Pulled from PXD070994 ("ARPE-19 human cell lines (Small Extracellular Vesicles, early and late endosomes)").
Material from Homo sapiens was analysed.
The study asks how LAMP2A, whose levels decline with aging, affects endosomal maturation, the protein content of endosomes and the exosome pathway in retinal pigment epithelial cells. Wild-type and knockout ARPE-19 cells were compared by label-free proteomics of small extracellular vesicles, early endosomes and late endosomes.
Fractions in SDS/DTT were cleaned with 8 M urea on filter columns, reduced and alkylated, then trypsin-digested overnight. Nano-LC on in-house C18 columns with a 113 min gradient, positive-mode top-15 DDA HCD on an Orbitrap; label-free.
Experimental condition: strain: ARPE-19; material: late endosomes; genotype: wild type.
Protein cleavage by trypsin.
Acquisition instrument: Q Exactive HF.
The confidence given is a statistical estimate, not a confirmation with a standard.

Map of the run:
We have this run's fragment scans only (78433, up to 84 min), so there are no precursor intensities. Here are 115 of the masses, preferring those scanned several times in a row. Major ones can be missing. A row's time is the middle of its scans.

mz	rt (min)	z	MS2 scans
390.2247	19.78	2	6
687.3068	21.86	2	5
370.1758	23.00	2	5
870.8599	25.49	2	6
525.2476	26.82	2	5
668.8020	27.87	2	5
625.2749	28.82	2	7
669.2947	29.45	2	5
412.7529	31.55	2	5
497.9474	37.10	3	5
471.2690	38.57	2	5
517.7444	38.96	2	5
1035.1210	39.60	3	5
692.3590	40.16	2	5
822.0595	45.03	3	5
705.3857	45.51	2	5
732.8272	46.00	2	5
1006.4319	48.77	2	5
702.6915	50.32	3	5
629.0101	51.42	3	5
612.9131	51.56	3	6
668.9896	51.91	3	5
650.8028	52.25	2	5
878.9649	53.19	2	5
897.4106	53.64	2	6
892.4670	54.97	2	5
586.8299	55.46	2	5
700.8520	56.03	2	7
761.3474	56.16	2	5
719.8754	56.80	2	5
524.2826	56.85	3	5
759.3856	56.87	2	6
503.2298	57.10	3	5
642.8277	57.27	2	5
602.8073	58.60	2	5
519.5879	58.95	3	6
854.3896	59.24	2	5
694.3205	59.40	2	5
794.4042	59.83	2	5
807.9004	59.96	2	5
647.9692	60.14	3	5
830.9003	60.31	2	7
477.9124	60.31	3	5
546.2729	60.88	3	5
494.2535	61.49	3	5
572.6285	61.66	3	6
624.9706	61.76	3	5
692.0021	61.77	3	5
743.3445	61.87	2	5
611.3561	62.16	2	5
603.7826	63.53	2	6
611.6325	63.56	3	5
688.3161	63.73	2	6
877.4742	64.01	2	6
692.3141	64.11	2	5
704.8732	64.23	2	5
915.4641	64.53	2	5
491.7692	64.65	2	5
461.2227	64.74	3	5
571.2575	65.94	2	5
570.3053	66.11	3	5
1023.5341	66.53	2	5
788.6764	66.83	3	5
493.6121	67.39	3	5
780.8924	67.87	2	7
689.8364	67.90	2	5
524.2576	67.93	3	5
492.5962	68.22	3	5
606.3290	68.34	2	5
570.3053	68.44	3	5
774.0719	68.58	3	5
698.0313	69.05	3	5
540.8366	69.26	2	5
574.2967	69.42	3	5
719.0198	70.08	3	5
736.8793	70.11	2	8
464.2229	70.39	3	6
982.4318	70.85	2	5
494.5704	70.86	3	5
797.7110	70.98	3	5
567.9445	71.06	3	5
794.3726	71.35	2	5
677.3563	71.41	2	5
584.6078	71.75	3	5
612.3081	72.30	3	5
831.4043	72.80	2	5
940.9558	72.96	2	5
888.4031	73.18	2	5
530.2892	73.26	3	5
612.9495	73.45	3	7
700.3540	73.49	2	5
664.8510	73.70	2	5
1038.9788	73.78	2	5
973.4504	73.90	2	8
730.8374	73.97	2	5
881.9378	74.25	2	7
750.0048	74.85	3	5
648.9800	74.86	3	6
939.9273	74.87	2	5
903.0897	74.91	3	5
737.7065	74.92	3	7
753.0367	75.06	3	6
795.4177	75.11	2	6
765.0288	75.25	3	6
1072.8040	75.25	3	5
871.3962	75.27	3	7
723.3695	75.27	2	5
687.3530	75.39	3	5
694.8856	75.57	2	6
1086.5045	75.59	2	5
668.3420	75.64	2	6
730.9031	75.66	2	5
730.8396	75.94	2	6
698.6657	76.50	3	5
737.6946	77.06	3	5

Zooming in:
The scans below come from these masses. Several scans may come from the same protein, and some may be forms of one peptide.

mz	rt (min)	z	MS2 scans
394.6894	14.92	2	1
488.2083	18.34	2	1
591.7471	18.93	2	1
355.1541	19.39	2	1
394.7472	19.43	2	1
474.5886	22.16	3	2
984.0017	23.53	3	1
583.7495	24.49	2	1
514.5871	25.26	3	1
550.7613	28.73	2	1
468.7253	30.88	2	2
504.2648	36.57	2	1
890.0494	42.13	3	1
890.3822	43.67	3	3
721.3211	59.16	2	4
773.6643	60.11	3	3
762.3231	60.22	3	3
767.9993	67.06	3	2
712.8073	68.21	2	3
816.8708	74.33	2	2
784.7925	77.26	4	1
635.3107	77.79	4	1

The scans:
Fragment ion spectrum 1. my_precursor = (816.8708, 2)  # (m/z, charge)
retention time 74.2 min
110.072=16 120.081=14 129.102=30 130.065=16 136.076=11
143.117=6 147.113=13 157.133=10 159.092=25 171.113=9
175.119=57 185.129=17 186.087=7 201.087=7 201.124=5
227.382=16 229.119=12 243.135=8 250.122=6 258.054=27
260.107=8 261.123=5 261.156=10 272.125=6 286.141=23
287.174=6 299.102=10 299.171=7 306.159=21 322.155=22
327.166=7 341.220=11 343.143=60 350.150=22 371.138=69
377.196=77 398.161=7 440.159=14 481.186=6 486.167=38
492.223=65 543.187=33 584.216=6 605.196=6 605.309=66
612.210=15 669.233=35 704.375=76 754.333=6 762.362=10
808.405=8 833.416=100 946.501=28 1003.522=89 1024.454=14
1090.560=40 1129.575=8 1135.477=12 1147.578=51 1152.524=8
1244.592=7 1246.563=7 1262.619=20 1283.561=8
ID: C[Carbamidomethyl]N[Ammonia-loss]LDGSGLEVIDAMR [favoured]
Assigned peaks:
mz,ion
833.416,y7
1003.522,y9
377.196,y3
704.375,y6
371.138,b3
605.309,y5
492.223,y4
343.143,a3
175.119,y1
1147.578,y11
1090.560,y10
486.167,b4
669.233,b7-H2O
543.187,b5
946.501,y8
258.054,b2
286.141,internal LDG
306.159,y2
612.210,b6-H2O
229.119,internal LD
171.113,internal GL
243.135,internal LE
1129.575,y11-H2O
1244.592,y12-H2O
143.117,internal GL-CO
201.124,internal LD-CO

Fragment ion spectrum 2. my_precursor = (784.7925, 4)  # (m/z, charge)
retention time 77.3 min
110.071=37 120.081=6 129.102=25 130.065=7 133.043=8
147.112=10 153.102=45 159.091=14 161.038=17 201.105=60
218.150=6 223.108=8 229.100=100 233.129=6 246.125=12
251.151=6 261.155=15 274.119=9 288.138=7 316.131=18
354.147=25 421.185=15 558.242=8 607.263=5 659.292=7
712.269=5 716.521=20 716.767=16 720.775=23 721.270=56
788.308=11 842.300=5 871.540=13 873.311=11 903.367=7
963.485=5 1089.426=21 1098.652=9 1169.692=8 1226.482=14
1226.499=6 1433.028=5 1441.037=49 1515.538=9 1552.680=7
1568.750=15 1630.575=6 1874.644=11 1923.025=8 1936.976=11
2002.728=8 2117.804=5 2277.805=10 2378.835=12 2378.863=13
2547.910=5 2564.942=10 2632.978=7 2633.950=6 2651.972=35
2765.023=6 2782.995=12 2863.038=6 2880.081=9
ID: not identified

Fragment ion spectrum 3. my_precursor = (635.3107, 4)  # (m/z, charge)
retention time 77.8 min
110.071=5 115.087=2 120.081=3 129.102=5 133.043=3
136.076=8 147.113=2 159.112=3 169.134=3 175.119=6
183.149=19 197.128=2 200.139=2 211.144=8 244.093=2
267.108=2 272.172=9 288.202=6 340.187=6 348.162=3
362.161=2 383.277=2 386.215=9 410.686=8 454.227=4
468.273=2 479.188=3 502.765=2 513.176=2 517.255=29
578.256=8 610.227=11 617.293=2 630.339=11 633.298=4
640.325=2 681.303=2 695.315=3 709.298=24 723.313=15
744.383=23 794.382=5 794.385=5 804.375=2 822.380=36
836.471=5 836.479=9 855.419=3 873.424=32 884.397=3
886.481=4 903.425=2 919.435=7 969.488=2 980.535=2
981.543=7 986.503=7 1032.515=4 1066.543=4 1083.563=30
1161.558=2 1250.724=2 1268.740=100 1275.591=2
ID: MDMGAKVPDEHMIPIENLMNPR [probable]
Assigned peaks:
mz,ion
873.424,y7
1083.563,y9
517.255,y4
744.383,y6
723.313,internal PDEHMI
610.227,internal PDEHM
630.339,y5
272.172,y2
386.215,y3
986.503,y8
340.187,internal PIE
175.119,y1
110.071,imm. H
1066.543,y9-NH3
454.227,internal PIEN
855.419,y7-H2O
479.188,internal PDEH
513.176,internal DEHM
969.488,y8-NH3

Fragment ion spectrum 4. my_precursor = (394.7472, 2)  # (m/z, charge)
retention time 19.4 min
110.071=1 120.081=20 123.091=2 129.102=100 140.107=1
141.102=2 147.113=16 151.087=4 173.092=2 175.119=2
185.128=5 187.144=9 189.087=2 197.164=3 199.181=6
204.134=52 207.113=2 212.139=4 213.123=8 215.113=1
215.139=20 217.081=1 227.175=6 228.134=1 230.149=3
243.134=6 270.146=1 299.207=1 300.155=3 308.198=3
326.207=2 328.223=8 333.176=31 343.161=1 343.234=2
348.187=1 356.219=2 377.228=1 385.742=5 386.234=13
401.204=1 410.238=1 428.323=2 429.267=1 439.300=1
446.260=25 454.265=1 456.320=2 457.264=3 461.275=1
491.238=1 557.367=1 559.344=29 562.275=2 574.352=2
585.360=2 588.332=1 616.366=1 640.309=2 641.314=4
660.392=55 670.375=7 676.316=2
ID: KTLIEGK [secure]
Assigned peaks:
mz,ion
129.102,y1-H2O
660.392,y6
204.134,y2
333.176,y3
559.344,y5
446.260,y4
215.139,internal TL
147.113,y1
386.234,prec-NH3 2+
187.144,internal TL-CO
213.123,b2-NH3
328.223,internal TLI
227.175,internal LI
199.181,internal LI-CO
243.134,internal IE
385.742,prec-H2O 2+
212.139,b2-H2O
230.149,b2
457.264,internal TLIE
300.155,internal IEG
326.207,b3-NH3
356.219,internal LIE
585.360,b5
428.323,a4
343.234,b3
456.320,b4
557.367,a5

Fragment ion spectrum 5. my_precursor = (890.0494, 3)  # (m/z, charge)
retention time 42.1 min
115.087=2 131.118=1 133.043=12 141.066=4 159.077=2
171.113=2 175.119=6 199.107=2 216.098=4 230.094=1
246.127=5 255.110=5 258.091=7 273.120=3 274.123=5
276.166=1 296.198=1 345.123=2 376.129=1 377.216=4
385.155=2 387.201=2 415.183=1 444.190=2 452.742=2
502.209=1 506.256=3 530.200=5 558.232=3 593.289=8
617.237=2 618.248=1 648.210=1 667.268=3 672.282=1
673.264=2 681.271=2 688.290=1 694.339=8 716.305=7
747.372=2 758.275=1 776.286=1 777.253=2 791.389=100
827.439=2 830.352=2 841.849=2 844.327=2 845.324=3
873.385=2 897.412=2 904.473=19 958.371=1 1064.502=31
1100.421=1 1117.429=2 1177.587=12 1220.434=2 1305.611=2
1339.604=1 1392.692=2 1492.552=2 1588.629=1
ID: GTNPC[Carbamidomethyl]SVNNGDC[Carbamidomethyl]SQLC[Carbamidomethyl]LPTSETTR [secure]
Assigned peaks:
mz,ion
791.389,y7
1064.502,y9
904.473,y8
1177.587,y10
133.043,imm. C(cam)
593.289,y5
694.339,y6
258.091,internal PC[Carbamidomethyl]
716.305,b7
175.119,y1
246.127,internal LC[Carbamidomethyl]-CO
274.123,internal LC[Carbamidomethyl]
255.110,b3-H2O
530.200,b5
141.066,b2-H2O
377.216,y3
216.098,internal TN
558.232,internal PC[Carbamidomethyl]SVN
273.120,b3
506.256,y4
452.742,y8 2+
830.352,b8
345.123,internal PC[Carbamidomethyl]S
444.190,internal PC[Carbamidomethyl]SV
1392.692,y12
171.113,internal PT-CO
199.107,internal PT
617.237,b6
159.077,b2
415.183,internal PTSE
376.129,internal C[Carbamidomethyl]SQ
230.094,internal PC[Carbamidomethyl]-CO
672.282,internal PC[Carbamidomethyl]SVNN
502.209,a5
276.166,y2

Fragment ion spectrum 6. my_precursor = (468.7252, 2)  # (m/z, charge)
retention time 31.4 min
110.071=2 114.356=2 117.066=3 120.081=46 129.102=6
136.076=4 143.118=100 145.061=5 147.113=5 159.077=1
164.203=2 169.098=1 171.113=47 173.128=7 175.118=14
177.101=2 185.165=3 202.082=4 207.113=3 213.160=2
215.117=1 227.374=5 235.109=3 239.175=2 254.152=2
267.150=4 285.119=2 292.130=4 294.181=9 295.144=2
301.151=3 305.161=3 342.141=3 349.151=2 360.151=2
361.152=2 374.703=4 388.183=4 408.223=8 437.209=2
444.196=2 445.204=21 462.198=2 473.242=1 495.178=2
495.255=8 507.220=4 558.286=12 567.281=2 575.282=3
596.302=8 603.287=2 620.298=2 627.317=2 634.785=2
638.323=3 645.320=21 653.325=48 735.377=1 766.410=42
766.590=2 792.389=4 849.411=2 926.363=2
ID: SGFSLGSD[Dehydrated]GK [favoured] / SGFSLGS[Dehydrated]DGK [outside chance]
Assigned peaks, taking the likeliest candidate:
mz,ion
120.081,imm. F
445.204,y5
645.320,y7
558.286,y6
129.102,y1-H2O
147.113,y1
145.061,b2
388.183,y4
792.389,y8
292.130,b3
301.151,y3
117.066,a2
361.152,b4-H2O
627.317,y7-H2O
849.411,y9

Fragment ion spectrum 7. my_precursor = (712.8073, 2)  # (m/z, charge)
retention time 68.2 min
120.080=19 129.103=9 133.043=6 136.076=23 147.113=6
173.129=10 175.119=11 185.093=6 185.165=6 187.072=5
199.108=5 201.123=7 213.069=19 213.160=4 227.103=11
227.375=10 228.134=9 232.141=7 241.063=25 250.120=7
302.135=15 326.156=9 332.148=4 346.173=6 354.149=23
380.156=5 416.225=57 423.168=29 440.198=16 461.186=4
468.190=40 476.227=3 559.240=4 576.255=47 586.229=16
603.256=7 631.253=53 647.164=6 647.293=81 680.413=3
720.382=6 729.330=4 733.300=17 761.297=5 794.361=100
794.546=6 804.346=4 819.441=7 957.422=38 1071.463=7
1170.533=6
ID: C[Pyro-carbamidomethyl]PLNYFAC[Carbamidomethyl]PSGR [favoured]
Assigned peaks:
mz,ion
794.361,y7
647.293,y6
416.225,y4
631.253,b5
576.255,y5
468.190,b4
957.422,y8
241.063,b2
354.149,b3
136.076,imm. Y
213.069,a2
120.080,imm. F
440.198,a4
175.119,y1
228.134,internal LN
326.156,a3
1071.463,y9
232.141,y2
603.256,a5
133.043,imm. C(cam)
185.093,internal PS
761.297,b6-NH3

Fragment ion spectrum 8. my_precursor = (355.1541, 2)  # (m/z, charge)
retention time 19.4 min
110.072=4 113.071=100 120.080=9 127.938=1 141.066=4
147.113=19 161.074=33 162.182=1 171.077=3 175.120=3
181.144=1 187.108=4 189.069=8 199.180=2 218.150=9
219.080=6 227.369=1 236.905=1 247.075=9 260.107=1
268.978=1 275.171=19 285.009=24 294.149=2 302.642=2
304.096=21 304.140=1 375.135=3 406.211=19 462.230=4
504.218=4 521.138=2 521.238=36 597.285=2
ID: GMDMGAK [secure]
Assigned peaks:
mz,ion
521.238,y5
161.074,a2
304.096,b3
406.211,y4
147.113,y1
275.171,y3
247.075,internal MD
218.150,y2
189.069,b2
219.080,internal MD-CO
375.135,internal DMGA
260.107,internal MGA

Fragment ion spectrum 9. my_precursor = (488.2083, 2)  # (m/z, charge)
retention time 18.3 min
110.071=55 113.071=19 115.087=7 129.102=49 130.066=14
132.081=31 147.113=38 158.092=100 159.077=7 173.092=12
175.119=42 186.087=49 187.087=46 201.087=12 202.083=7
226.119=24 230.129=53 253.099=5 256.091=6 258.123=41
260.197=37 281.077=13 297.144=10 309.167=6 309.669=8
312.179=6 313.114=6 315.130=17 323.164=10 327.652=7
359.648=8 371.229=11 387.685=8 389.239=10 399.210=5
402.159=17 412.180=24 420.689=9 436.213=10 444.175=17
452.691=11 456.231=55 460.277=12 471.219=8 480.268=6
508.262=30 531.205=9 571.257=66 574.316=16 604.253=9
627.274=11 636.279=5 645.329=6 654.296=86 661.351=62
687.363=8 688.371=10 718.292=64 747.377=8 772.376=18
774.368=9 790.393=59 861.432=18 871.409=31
ID: AWM[Oxidation]DGSHR [secure]
Assigned peaks:
mz,ion
158.092,y1-NH3
654.296,y6-CH4SO
571.257,y5
718.292,y6
456.231,y4
110.071,imm. H
230.129,a2
175.119,y1
258.123,b2
444.175,y7-NH3 2+
452.691,y7 2+
420.689,y7-CH4SO 2+
359.648,y6 2+
327.652,y6-CH4SO 2+
312.179,y2
399.210,y3

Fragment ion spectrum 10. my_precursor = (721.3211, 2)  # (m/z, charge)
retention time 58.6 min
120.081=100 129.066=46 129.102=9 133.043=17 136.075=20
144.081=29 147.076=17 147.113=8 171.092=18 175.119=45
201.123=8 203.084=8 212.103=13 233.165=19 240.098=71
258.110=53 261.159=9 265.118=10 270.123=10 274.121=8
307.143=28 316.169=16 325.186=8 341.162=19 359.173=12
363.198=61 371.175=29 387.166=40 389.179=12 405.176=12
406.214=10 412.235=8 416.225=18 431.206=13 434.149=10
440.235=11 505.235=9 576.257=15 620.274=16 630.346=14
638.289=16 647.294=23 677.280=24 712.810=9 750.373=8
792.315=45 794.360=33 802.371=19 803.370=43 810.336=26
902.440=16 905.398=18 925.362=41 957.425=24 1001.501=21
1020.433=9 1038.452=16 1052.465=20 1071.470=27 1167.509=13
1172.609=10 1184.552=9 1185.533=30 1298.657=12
ID: C[Carbamidomethyl]PLNYFAC[Carbamidomethyl]PSGR [secure]
Assigned peaks:
mz,ion
120.081,imm. F
175.119,y1
794.360,y7
371.175,b3
1071.470,y9
957.425,y8
647.294,y6
136.075,imm. Y
416.225,y4
133.043,a1
576.257,y5
1184.552,y10
712.810,prec-NH3 2+
325.186,internal PLN

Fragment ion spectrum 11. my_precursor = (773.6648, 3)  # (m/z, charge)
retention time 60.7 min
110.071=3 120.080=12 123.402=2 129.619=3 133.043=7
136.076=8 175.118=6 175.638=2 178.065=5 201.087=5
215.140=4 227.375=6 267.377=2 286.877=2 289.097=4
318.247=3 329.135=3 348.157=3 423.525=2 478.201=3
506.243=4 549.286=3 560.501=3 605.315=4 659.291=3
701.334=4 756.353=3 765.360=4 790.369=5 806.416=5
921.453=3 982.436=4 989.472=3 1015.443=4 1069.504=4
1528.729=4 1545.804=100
ID: C[Carbamidomethyl]QPNEHNC[Carbamidomethyl]LGTELC[Carbamidomethyl]VPM[Oxidation]SR with an M+1 precursor [uncertain]
Assigned peaks:
mz,ion
133.043,a1
175.118,y1
506.243,y4
289.097,b2
1015.443,y17 2+
605.315,y5
989.472,y8-H2O
110.071,imm. H

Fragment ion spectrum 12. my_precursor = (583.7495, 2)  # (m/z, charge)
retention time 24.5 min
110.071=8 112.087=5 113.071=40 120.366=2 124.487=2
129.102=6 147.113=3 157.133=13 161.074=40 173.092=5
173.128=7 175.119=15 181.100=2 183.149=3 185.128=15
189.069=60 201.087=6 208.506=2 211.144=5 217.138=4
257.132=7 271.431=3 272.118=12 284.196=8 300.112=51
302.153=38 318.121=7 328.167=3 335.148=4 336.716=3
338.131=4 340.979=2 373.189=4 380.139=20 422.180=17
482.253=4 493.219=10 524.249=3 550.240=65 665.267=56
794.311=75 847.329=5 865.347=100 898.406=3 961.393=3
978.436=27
ID: GMLAEDGASC[Carbamidomethyl]R [secure]
Assigned peaks:
mz,ion
865.347,y8
794.311,y7
550.240,y5
189.069,b2
665.267,y6
161.074,a2
302.153,b3
978.436,y9
422.180,y3
185.128,internal LA
175.119,y1
157.133,internal LA-CO
493.219,y4
318.121,y2-NH3
201.087,internal AE
173.092,internal AE-CO
847.329,y8-H2O
112.087,imm. R-NH3
373.189,b4
335.148,y2
961.393,y9-NH3

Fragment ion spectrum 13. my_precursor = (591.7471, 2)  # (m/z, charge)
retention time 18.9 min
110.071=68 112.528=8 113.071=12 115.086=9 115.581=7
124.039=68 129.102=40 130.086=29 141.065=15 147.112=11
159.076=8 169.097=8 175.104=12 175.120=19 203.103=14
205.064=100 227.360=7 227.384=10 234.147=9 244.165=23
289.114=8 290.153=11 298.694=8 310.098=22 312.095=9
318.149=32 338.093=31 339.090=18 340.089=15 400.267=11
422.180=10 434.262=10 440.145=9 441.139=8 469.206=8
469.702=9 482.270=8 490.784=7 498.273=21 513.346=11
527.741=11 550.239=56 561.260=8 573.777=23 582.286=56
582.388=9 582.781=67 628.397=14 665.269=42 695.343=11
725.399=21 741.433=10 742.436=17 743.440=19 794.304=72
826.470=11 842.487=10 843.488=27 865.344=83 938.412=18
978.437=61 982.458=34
Against scan 12, this peptide measures about 16.00 Da heavier. Recurring here: that scan's y1, y3, y5, y6, y7, y8 and y9. Shifted by that mass: scan 12's b2 to 205.064, b3 to 318.149.
ID: GM[Oxidation]LAEDGASC[Carbamidomethyl]R [secure]
Assigned peaks:
mz,ion
205.064,b2
865.344,y8
794.304,y7
978.437,y9
550.239,y5
665.269,y6
318.149,b3
175.120,y1
141.065,b2-CH4SO
290.153,a3
422.180,y3

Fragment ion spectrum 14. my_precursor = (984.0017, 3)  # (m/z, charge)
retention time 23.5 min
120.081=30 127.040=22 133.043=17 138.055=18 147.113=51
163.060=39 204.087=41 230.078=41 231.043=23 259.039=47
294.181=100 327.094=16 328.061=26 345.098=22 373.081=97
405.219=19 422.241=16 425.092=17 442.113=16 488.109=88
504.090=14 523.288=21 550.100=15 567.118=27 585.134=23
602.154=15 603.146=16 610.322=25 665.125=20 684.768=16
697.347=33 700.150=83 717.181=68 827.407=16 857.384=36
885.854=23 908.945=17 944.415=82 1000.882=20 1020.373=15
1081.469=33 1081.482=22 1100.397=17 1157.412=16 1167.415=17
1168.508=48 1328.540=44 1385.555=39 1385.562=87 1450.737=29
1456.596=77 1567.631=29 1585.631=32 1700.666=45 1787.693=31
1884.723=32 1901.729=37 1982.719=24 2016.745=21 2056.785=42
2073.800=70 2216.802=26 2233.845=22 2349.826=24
ID: C[Pyro-carbamidomethyl]DNDNDC[Carbamidomethyl]GDNSDEAGC[Carbamidomethyl]SHSC[Carbamidomethyl]SSTQFK [favoured]
Assigned peaks:
mz,ion
294.181,y2
373.081,b3
488.109,b4
700.150,b6-NH3
944.415,y8
1456.596,y13
2073.800,y19
717.181,b6
147.113,y1
1168.508,y10
259.039,b2
1700.666,y15
1328.540,y11
2056.785,y19-NH3
230.078,internal DN
1385.555,y12
1901.729,y17
857.384,y7
697.347,y6
1081.469,y9
1585.631,y14
1884.723,y17-NH3
1787.693,y16
120.081,imm. F
1567.631,y14-H2O
2216.802,y20-NH3
610.322,y5
585.134,b5-NH3
231.043,a2
2233.845,y20
523.288,y4
2016.745,y18
405.219,y3-NH3
133.043,imm. C(cam)
684.768,y12-NH3 2+
422.241,y3
602.154,b5

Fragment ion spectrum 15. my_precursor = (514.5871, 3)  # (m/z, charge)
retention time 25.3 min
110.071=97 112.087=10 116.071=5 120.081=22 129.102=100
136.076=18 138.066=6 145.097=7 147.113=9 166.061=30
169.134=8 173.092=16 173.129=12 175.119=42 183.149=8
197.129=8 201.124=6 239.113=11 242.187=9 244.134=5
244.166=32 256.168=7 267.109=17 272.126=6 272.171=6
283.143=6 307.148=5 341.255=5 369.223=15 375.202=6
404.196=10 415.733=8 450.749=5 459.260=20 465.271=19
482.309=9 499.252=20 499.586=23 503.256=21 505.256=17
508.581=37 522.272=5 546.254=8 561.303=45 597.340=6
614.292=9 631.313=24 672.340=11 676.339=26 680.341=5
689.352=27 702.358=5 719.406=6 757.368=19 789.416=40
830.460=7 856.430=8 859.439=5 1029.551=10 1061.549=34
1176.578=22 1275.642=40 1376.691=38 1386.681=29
ID: [Formyl]-HTVDQTRPGAFER [uncertain] / HT[Formyl]VDQTRPGAFER [outside chance]
Assigned peaks, taking the likeliest candidate:
mz,ion
110.071,imm. H
175.119,y1
1275.642,y11
1376.691,y12
508.581,prec-H2O 3+
1061.549,y9
166.061,b1
676.339,y6
120.081,imm. F
1176.578,y10
267.109,b2
239.113,a2
112.087,imm. R-NH3
138.066,a1
680.341,y12-NH3 2+
522.272,y4

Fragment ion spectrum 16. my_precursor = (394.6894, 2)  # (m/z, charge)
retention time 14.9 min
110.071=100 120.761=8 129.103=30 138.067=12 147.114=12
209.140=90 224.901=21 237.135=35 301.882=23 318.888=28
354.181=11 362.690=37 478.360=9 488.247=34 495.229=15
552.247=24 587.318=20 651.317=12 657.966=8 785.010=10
ID: HVGSNM[Oxidation]K [secure]
Assigned peaks:
mz,ion
110.071,imm. H
209.140,a2
362.690,prec-CH4SO 2+
237.135,b2
488.247,y5-CH4SO
129.103,y1-H2O
552.247,y5
587.318,y6-CH4SO
495.229,b5
147.114,y1
651.317,y6

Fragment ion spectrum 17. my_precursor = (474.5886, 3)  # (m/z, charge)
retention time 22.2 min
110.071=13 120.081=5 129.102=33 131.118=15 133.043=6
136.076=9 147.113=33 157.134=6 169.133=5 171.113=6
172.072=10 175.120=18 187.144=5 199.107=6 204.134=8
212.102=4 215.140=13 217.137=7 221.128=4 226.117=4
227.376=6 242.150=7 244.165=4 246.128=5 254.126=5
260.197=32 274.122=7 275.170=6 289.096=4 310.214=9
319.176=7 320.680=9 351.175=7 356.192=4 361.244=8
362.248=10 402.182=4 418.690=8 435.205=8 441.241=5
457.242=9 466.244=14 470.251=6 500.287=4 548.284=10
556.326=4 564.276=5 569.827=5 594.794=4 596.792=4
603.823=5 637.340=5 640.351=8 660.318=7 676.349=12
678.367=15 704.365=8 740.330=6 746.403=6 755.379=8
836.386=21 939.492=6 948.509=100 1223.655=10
ID: TPNGLAIDHRAEK [probable]
Assigned peaks:
mz,ion
129.102,y1-H2O
147.113,y1
110.071,imm. H
1223.655,y11
320.680,y5 2+
755.379,y6
640.351,y5
199.107,b2
470.251,y8 2+
939.492,y8
171.113,a2

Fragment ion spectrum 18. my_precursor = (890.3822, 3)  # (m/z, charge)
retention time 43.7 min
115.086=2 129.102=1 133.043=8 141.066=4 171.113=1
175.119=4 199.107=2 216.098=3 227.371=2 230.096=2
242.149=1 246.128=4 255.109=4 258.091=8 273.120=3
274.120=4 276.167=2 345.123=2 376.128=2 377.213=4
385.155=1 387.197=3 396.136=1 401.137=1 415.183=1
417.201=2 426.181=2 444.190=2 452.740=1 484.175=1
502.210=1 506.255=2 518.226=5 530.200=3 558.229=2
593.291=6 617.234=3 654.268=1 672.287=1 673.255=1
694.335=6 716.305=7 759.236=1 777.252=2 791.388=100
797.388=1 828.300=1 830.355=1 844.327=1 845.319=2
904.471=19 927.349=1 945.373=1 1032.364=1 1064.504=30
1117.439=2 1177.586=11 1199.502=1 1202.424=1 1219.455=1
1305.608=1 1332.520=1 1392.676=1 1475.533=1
Compared with scan 5, the neutral mass is about 1.00 Da heavier. Shared peaks include that scan's y5, y6, y7, y8, y8 2+, y9, y10 and y12.
ID: GTNPC[Carbamidomethyl]SVNN[Deamidated]GDC[Carbamidomethyl]SQLC[Carbamidomethyl]LPTSETTR [probable]
Assigned peaks:
mz,ion
791.388,y7
1064.504,y9
904.471,y8
1177.586,y10
133.043,imm. C(cam)
258.091,internal PC[Carbamidomethyl]
716.305,b7
593.291,y5
694.335,y6
246.128,internal LC[Carbamidomethyl]-CO
377.213,y3
255.109,b3-H2O
141.066,b2-H2O
175.119,y1
274.120,internal LC[Carbamidomethyl]
530.200,b5
387.197,y7-H2O 2+
216.098,internal TN
273.120,b3
617.234,b6
276.167,y2
230.096,internal PC[Carbamidomethyl]-CO
506.255,y4
345.123,internal PC[Carbamidomethyl]S
444.190,internal PC[Carbamidomethyl]SV
199.107,internal PT
376.128,internal C[Carbamidomethyl]SQ
415.183,internal PTSE
452.740,y8 2+
1392.676,y12
171.113,internal PT-CO
945.373,b9
502.210,a5
242.149,internal QL

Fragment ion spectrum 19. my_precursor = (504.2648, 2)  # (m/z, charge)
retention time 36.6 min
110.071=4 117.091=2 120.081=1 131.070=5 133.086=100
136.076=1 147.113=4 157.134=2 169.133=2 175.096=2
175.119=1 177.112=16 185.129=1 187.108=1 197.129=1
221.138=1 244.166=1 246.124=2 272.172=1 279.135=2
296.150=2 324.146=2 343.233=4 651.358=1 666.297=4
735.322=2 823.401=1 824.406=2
ID: LAGDIEHPR [favoured]
Assigned peaks:
mz,ion
110.071,imm. H
157.134,a2
175.119,y1
823.401,y7
185.129,b2
272.172,y2
651.358,y5

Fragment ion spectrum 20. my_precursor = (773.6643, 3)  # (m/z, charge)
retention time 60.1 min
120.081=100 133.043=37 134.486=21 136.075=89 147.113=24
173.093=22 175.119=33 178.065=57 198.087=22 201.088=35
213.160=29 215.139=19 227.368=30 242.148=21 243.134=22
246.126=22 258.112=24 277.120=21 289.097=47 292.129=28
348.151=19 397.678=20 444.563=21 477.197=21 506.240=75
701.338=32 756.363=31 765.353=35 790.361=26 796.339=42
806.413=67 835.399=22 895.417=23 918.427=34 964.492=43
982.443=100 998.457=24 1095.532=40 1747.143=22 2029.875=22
ID: C[Carbamidomethyl]QPNEHNC[Carbamidomethyl]LGTELC[Carbamidomethyl]VPM[Oxidation]SR with an M+1 precursor [uncertain]
Assigned peaks:
mz,ion
506.240,y4
289.097,b2
133.043,a1
175.119,y1
701.338,y6-CH4SO
2029.875,y17

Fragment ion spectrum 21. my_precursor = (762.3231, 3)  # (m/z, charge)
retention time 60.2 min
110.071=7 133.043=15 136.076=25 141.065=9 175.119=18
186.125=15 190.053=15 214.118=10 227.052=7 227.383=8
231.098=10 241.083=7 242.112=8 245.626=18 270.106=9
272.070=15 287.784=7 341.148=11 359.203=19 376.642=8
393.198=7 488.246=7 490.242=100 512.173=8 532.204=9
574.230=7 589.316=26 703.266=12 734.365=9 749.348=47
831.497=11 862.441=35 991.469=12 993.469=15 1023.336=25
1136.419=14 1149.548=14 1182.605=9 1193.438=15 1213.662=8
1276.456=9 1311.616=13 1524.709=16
ID: C[Carbamidomethyl]Q[Ammonia-loss]PNEHNC[Carbamidomethyl]LGTELC[Carbamidomethyl]VPMSR [uncertain] / C[Carbamidomethyl]QPN[Ammonia-loss]EHNC[Carbamidomethyl]LGTELC[Carbamidomethyl]VPMSR [outside chance] / C[Carbamidomethyl]QPNEHN[Ammonia-loss]C[Carbamidomethyl]LGTELC[Carbamidomethyl]VPMSR [outside chance]
Assigned peaks, taking the likeliest candidate:
mz,ion
490.242,y4
749.348,y6
862.441,y7
589.316,y5
1023.336,b8
245.626,y4 2+
175.119,y1
133.043,a1
272.070,b2
1193.438,b10
1149.548,y10
1136.419,b9
991.469,y8
703.266,b12-H2O 2+
341.148,internal PNE
231.098,internal TE
512.173,b8 2+
110.071,imm. H
393.198,y3

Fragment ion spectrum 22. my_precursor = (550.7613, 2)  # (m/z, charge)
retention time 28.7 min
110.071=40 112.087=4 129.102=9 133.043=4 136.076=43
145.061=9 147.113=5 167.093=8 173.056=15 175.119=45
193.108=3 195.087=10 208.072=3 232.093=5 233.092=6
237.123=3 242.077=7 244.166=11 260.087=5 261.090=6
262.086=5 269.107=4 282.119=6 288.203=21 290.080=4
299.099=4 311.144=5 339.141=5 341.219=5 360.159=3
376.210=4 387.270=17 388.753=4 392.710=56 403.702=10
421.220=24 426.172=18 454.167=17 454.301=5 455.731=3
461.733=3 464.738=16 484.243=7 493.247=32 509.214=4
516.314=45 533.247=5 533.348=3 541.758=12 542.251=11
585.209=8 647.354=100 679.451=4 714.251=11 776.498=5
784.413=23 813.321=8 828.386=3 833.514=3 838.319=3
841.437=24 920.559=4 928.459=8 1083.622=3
ID: DGSGHMEVLR [secure]
Assigned peaks:
mz,ion
647.354,y5
392.710,y6 2+
175.119,y1
516.314,y4
110.071,imm. H
493.247,y9 2+
841.437,y7
421.220,y7 2+
784.413,y6
288.203,y2
426.172,a5
387.270,y3
454.167,b5
464.738,y8 2+
173.056,b2
541.758,prec-H2O 2+
542.251,prec-NH3 2+
714.251,b7
195.087,internal GH
145.061,a2
813.321,b8
585.209,b6
928.459,y8
167.093,internal GH-CO
484.243,y9-H2O 2+
242.077,b3-H2O
261.090,internal ME
282.119,internal SGH
260.087,b3
339.141,internal GSGH
232.093,a3
299.099,b4-H2O
269.107,internal HM
112.087,imm. R-NH3
360.159,internal MEV
455.731,y8-H2O 2+

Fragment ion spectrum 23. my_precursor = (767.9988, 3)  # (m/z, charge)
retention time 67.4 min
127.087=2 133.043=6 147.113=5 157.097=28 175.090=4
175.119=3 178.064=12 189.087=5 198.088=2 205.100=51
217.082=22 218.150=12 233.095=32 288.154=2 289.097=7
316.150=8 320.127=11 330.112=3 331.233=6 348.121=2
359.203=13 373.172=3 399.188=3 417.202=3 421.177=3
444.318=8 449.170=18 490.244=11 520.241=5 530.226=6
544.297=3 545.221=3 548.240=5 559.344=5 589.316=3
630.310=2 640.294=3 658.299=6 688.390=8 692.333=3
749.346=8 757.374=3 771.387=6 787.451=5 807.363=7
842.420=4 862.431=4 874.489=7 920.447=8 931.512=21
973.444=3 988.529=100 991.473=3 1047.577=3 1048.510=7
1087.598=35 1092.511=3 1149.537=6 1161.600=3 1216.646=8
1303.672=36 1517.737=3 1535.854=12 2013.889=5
ID: C[Carbamidomethyl]QPNEHNC[Carbamidomethyl]LGTELC[Carbamidomethyl]VPMSR [probable]
Assigned peaks:
mz,ion
490.244,y4
749.346,y6
289.097,b2
1149.537,y10
133.043,a1
2013.889,y17
862.431,y7
589.316,y5
1092.511,y9
991.473,y8
175.119,y1
Probable second peptide in the scan: TMSEVGGSVEDLIAK (2+), giving y1 147.113, y2 218.150, b2 233.095, b3 320.127, y3 331.233, y4 444.318, b4 449.170, b5 548.240, y5 559.344, y6 688.390, y8 874.489, y9 931.512, y10 988.529, y11 1087.598, y12 1216.646, y13 1303.672

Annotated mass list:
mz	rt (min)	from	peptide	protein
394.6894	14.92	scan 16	HVGSNM[Oxidation]K	LRP1
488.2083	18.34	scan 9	AWM[Oxidation]DGSHR	LRP1
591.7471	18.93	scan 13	GM[Oxidation]LAEDGASC[Carbamidomethyl]R	LRP1
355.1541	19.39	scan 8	GMDMGAK	LRP1
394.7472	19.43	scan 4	KTLIEGK	LRP1
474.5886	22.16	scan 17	TPNGLAIDHRAEK	LRP1
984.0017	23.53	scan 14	C[Pyro-carbamidomethyl]DNDNDC[Carbamidomethyl]GDNSDEAGC[Carbamidomethyl]SHSC[Carbamidomethyl]SSTQFK (uncertain)	LRP1, if the peptide is right
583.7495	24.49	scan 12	GMLAEDGASC[Carbamidomethyl]R	LRP1
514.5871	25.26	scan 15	[Formyl]-HTVDQTRPGAFER (site uncertain)	LRP1
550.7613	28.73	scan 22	DGSGHMEVLR	LRP1
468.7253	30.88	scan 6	SGFSLGSD[Dehydrated]GK (site uncertain)	LRP1
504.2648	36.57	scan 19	LAGDIEHPR (uncertain)	LRP1, if the peptide is right
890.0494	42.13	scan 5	GTNPC[Carbamidomethyl]SVNNGDC[Carbamidomethyl]SQLC[Carbamidomethyl]LPTSETTR	LRP1
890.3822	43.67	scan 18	GTNPC[Carbamidomethyl]SVNN[Deamidated]GDC[Carbamidomethyl]SQLC[Carbamidomethyl]LPTSETTR	LRP1
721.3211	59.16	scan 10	C[Carbamidomethyl]PLNYFAC[Carbamidomethyl]PSGR	LRP1
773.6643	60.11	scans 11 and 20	C[Carbamidomethyl]QPNEHNC[Carbamidomethyl]LGTELC[Carbamidomethyl]VPM[Oxidation]SR with an M+1 precursor (uncertain)	LRP1, if the peptide is right
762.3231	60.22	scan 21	C[Carbamidomethyl]Q[Ammonia-loss]PNEHNC[Carbamidomethyl]LGTELC[Carbamidomethyl]VPMSR (only a guess)	LRP1, if the peptide is right
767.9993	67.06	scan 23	C[Carbamidomethyl]QPNEHNC[Carbamidomethyl]LGTELC[Carbamidomethyl]VPMSR	LRP1
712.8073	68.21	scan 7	C[Pyro-carbamidomethyl]PLNYFAC[Carbamidomethyl]PSGR (uncertain)	LRP1, if the peptide is right
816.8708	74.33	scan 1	C[Carbamidomethyl]N[Ammonia-loss]LDGSGLEVIDAMR (uncertain)	LRP1, if the peptide is right
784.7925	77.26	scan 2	unknown	-
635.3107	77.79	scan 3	MDMGAKVPDEHMIPIENLMNPR	LRP1

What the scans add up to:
- Scans 3, 4, 5, 6, 8, 9, 10, 12, 13, 15, 16, 17, 18, 22 and 23: 13 peptides of Prolow-density lipoprotein receptor-related protein 1 (LRP1, Q07954). These scans cover residues 72-90, 508-517, 540-562, 640-646, 682-689, 1464-1473, 1846-1869, 2185-2195, 2310-2322, 2378-2390, 2448-2454 and 2696-2707 of its 4544 residues. Scans 1, 7, 11, 14, 19, 20 and 21 may belong here too.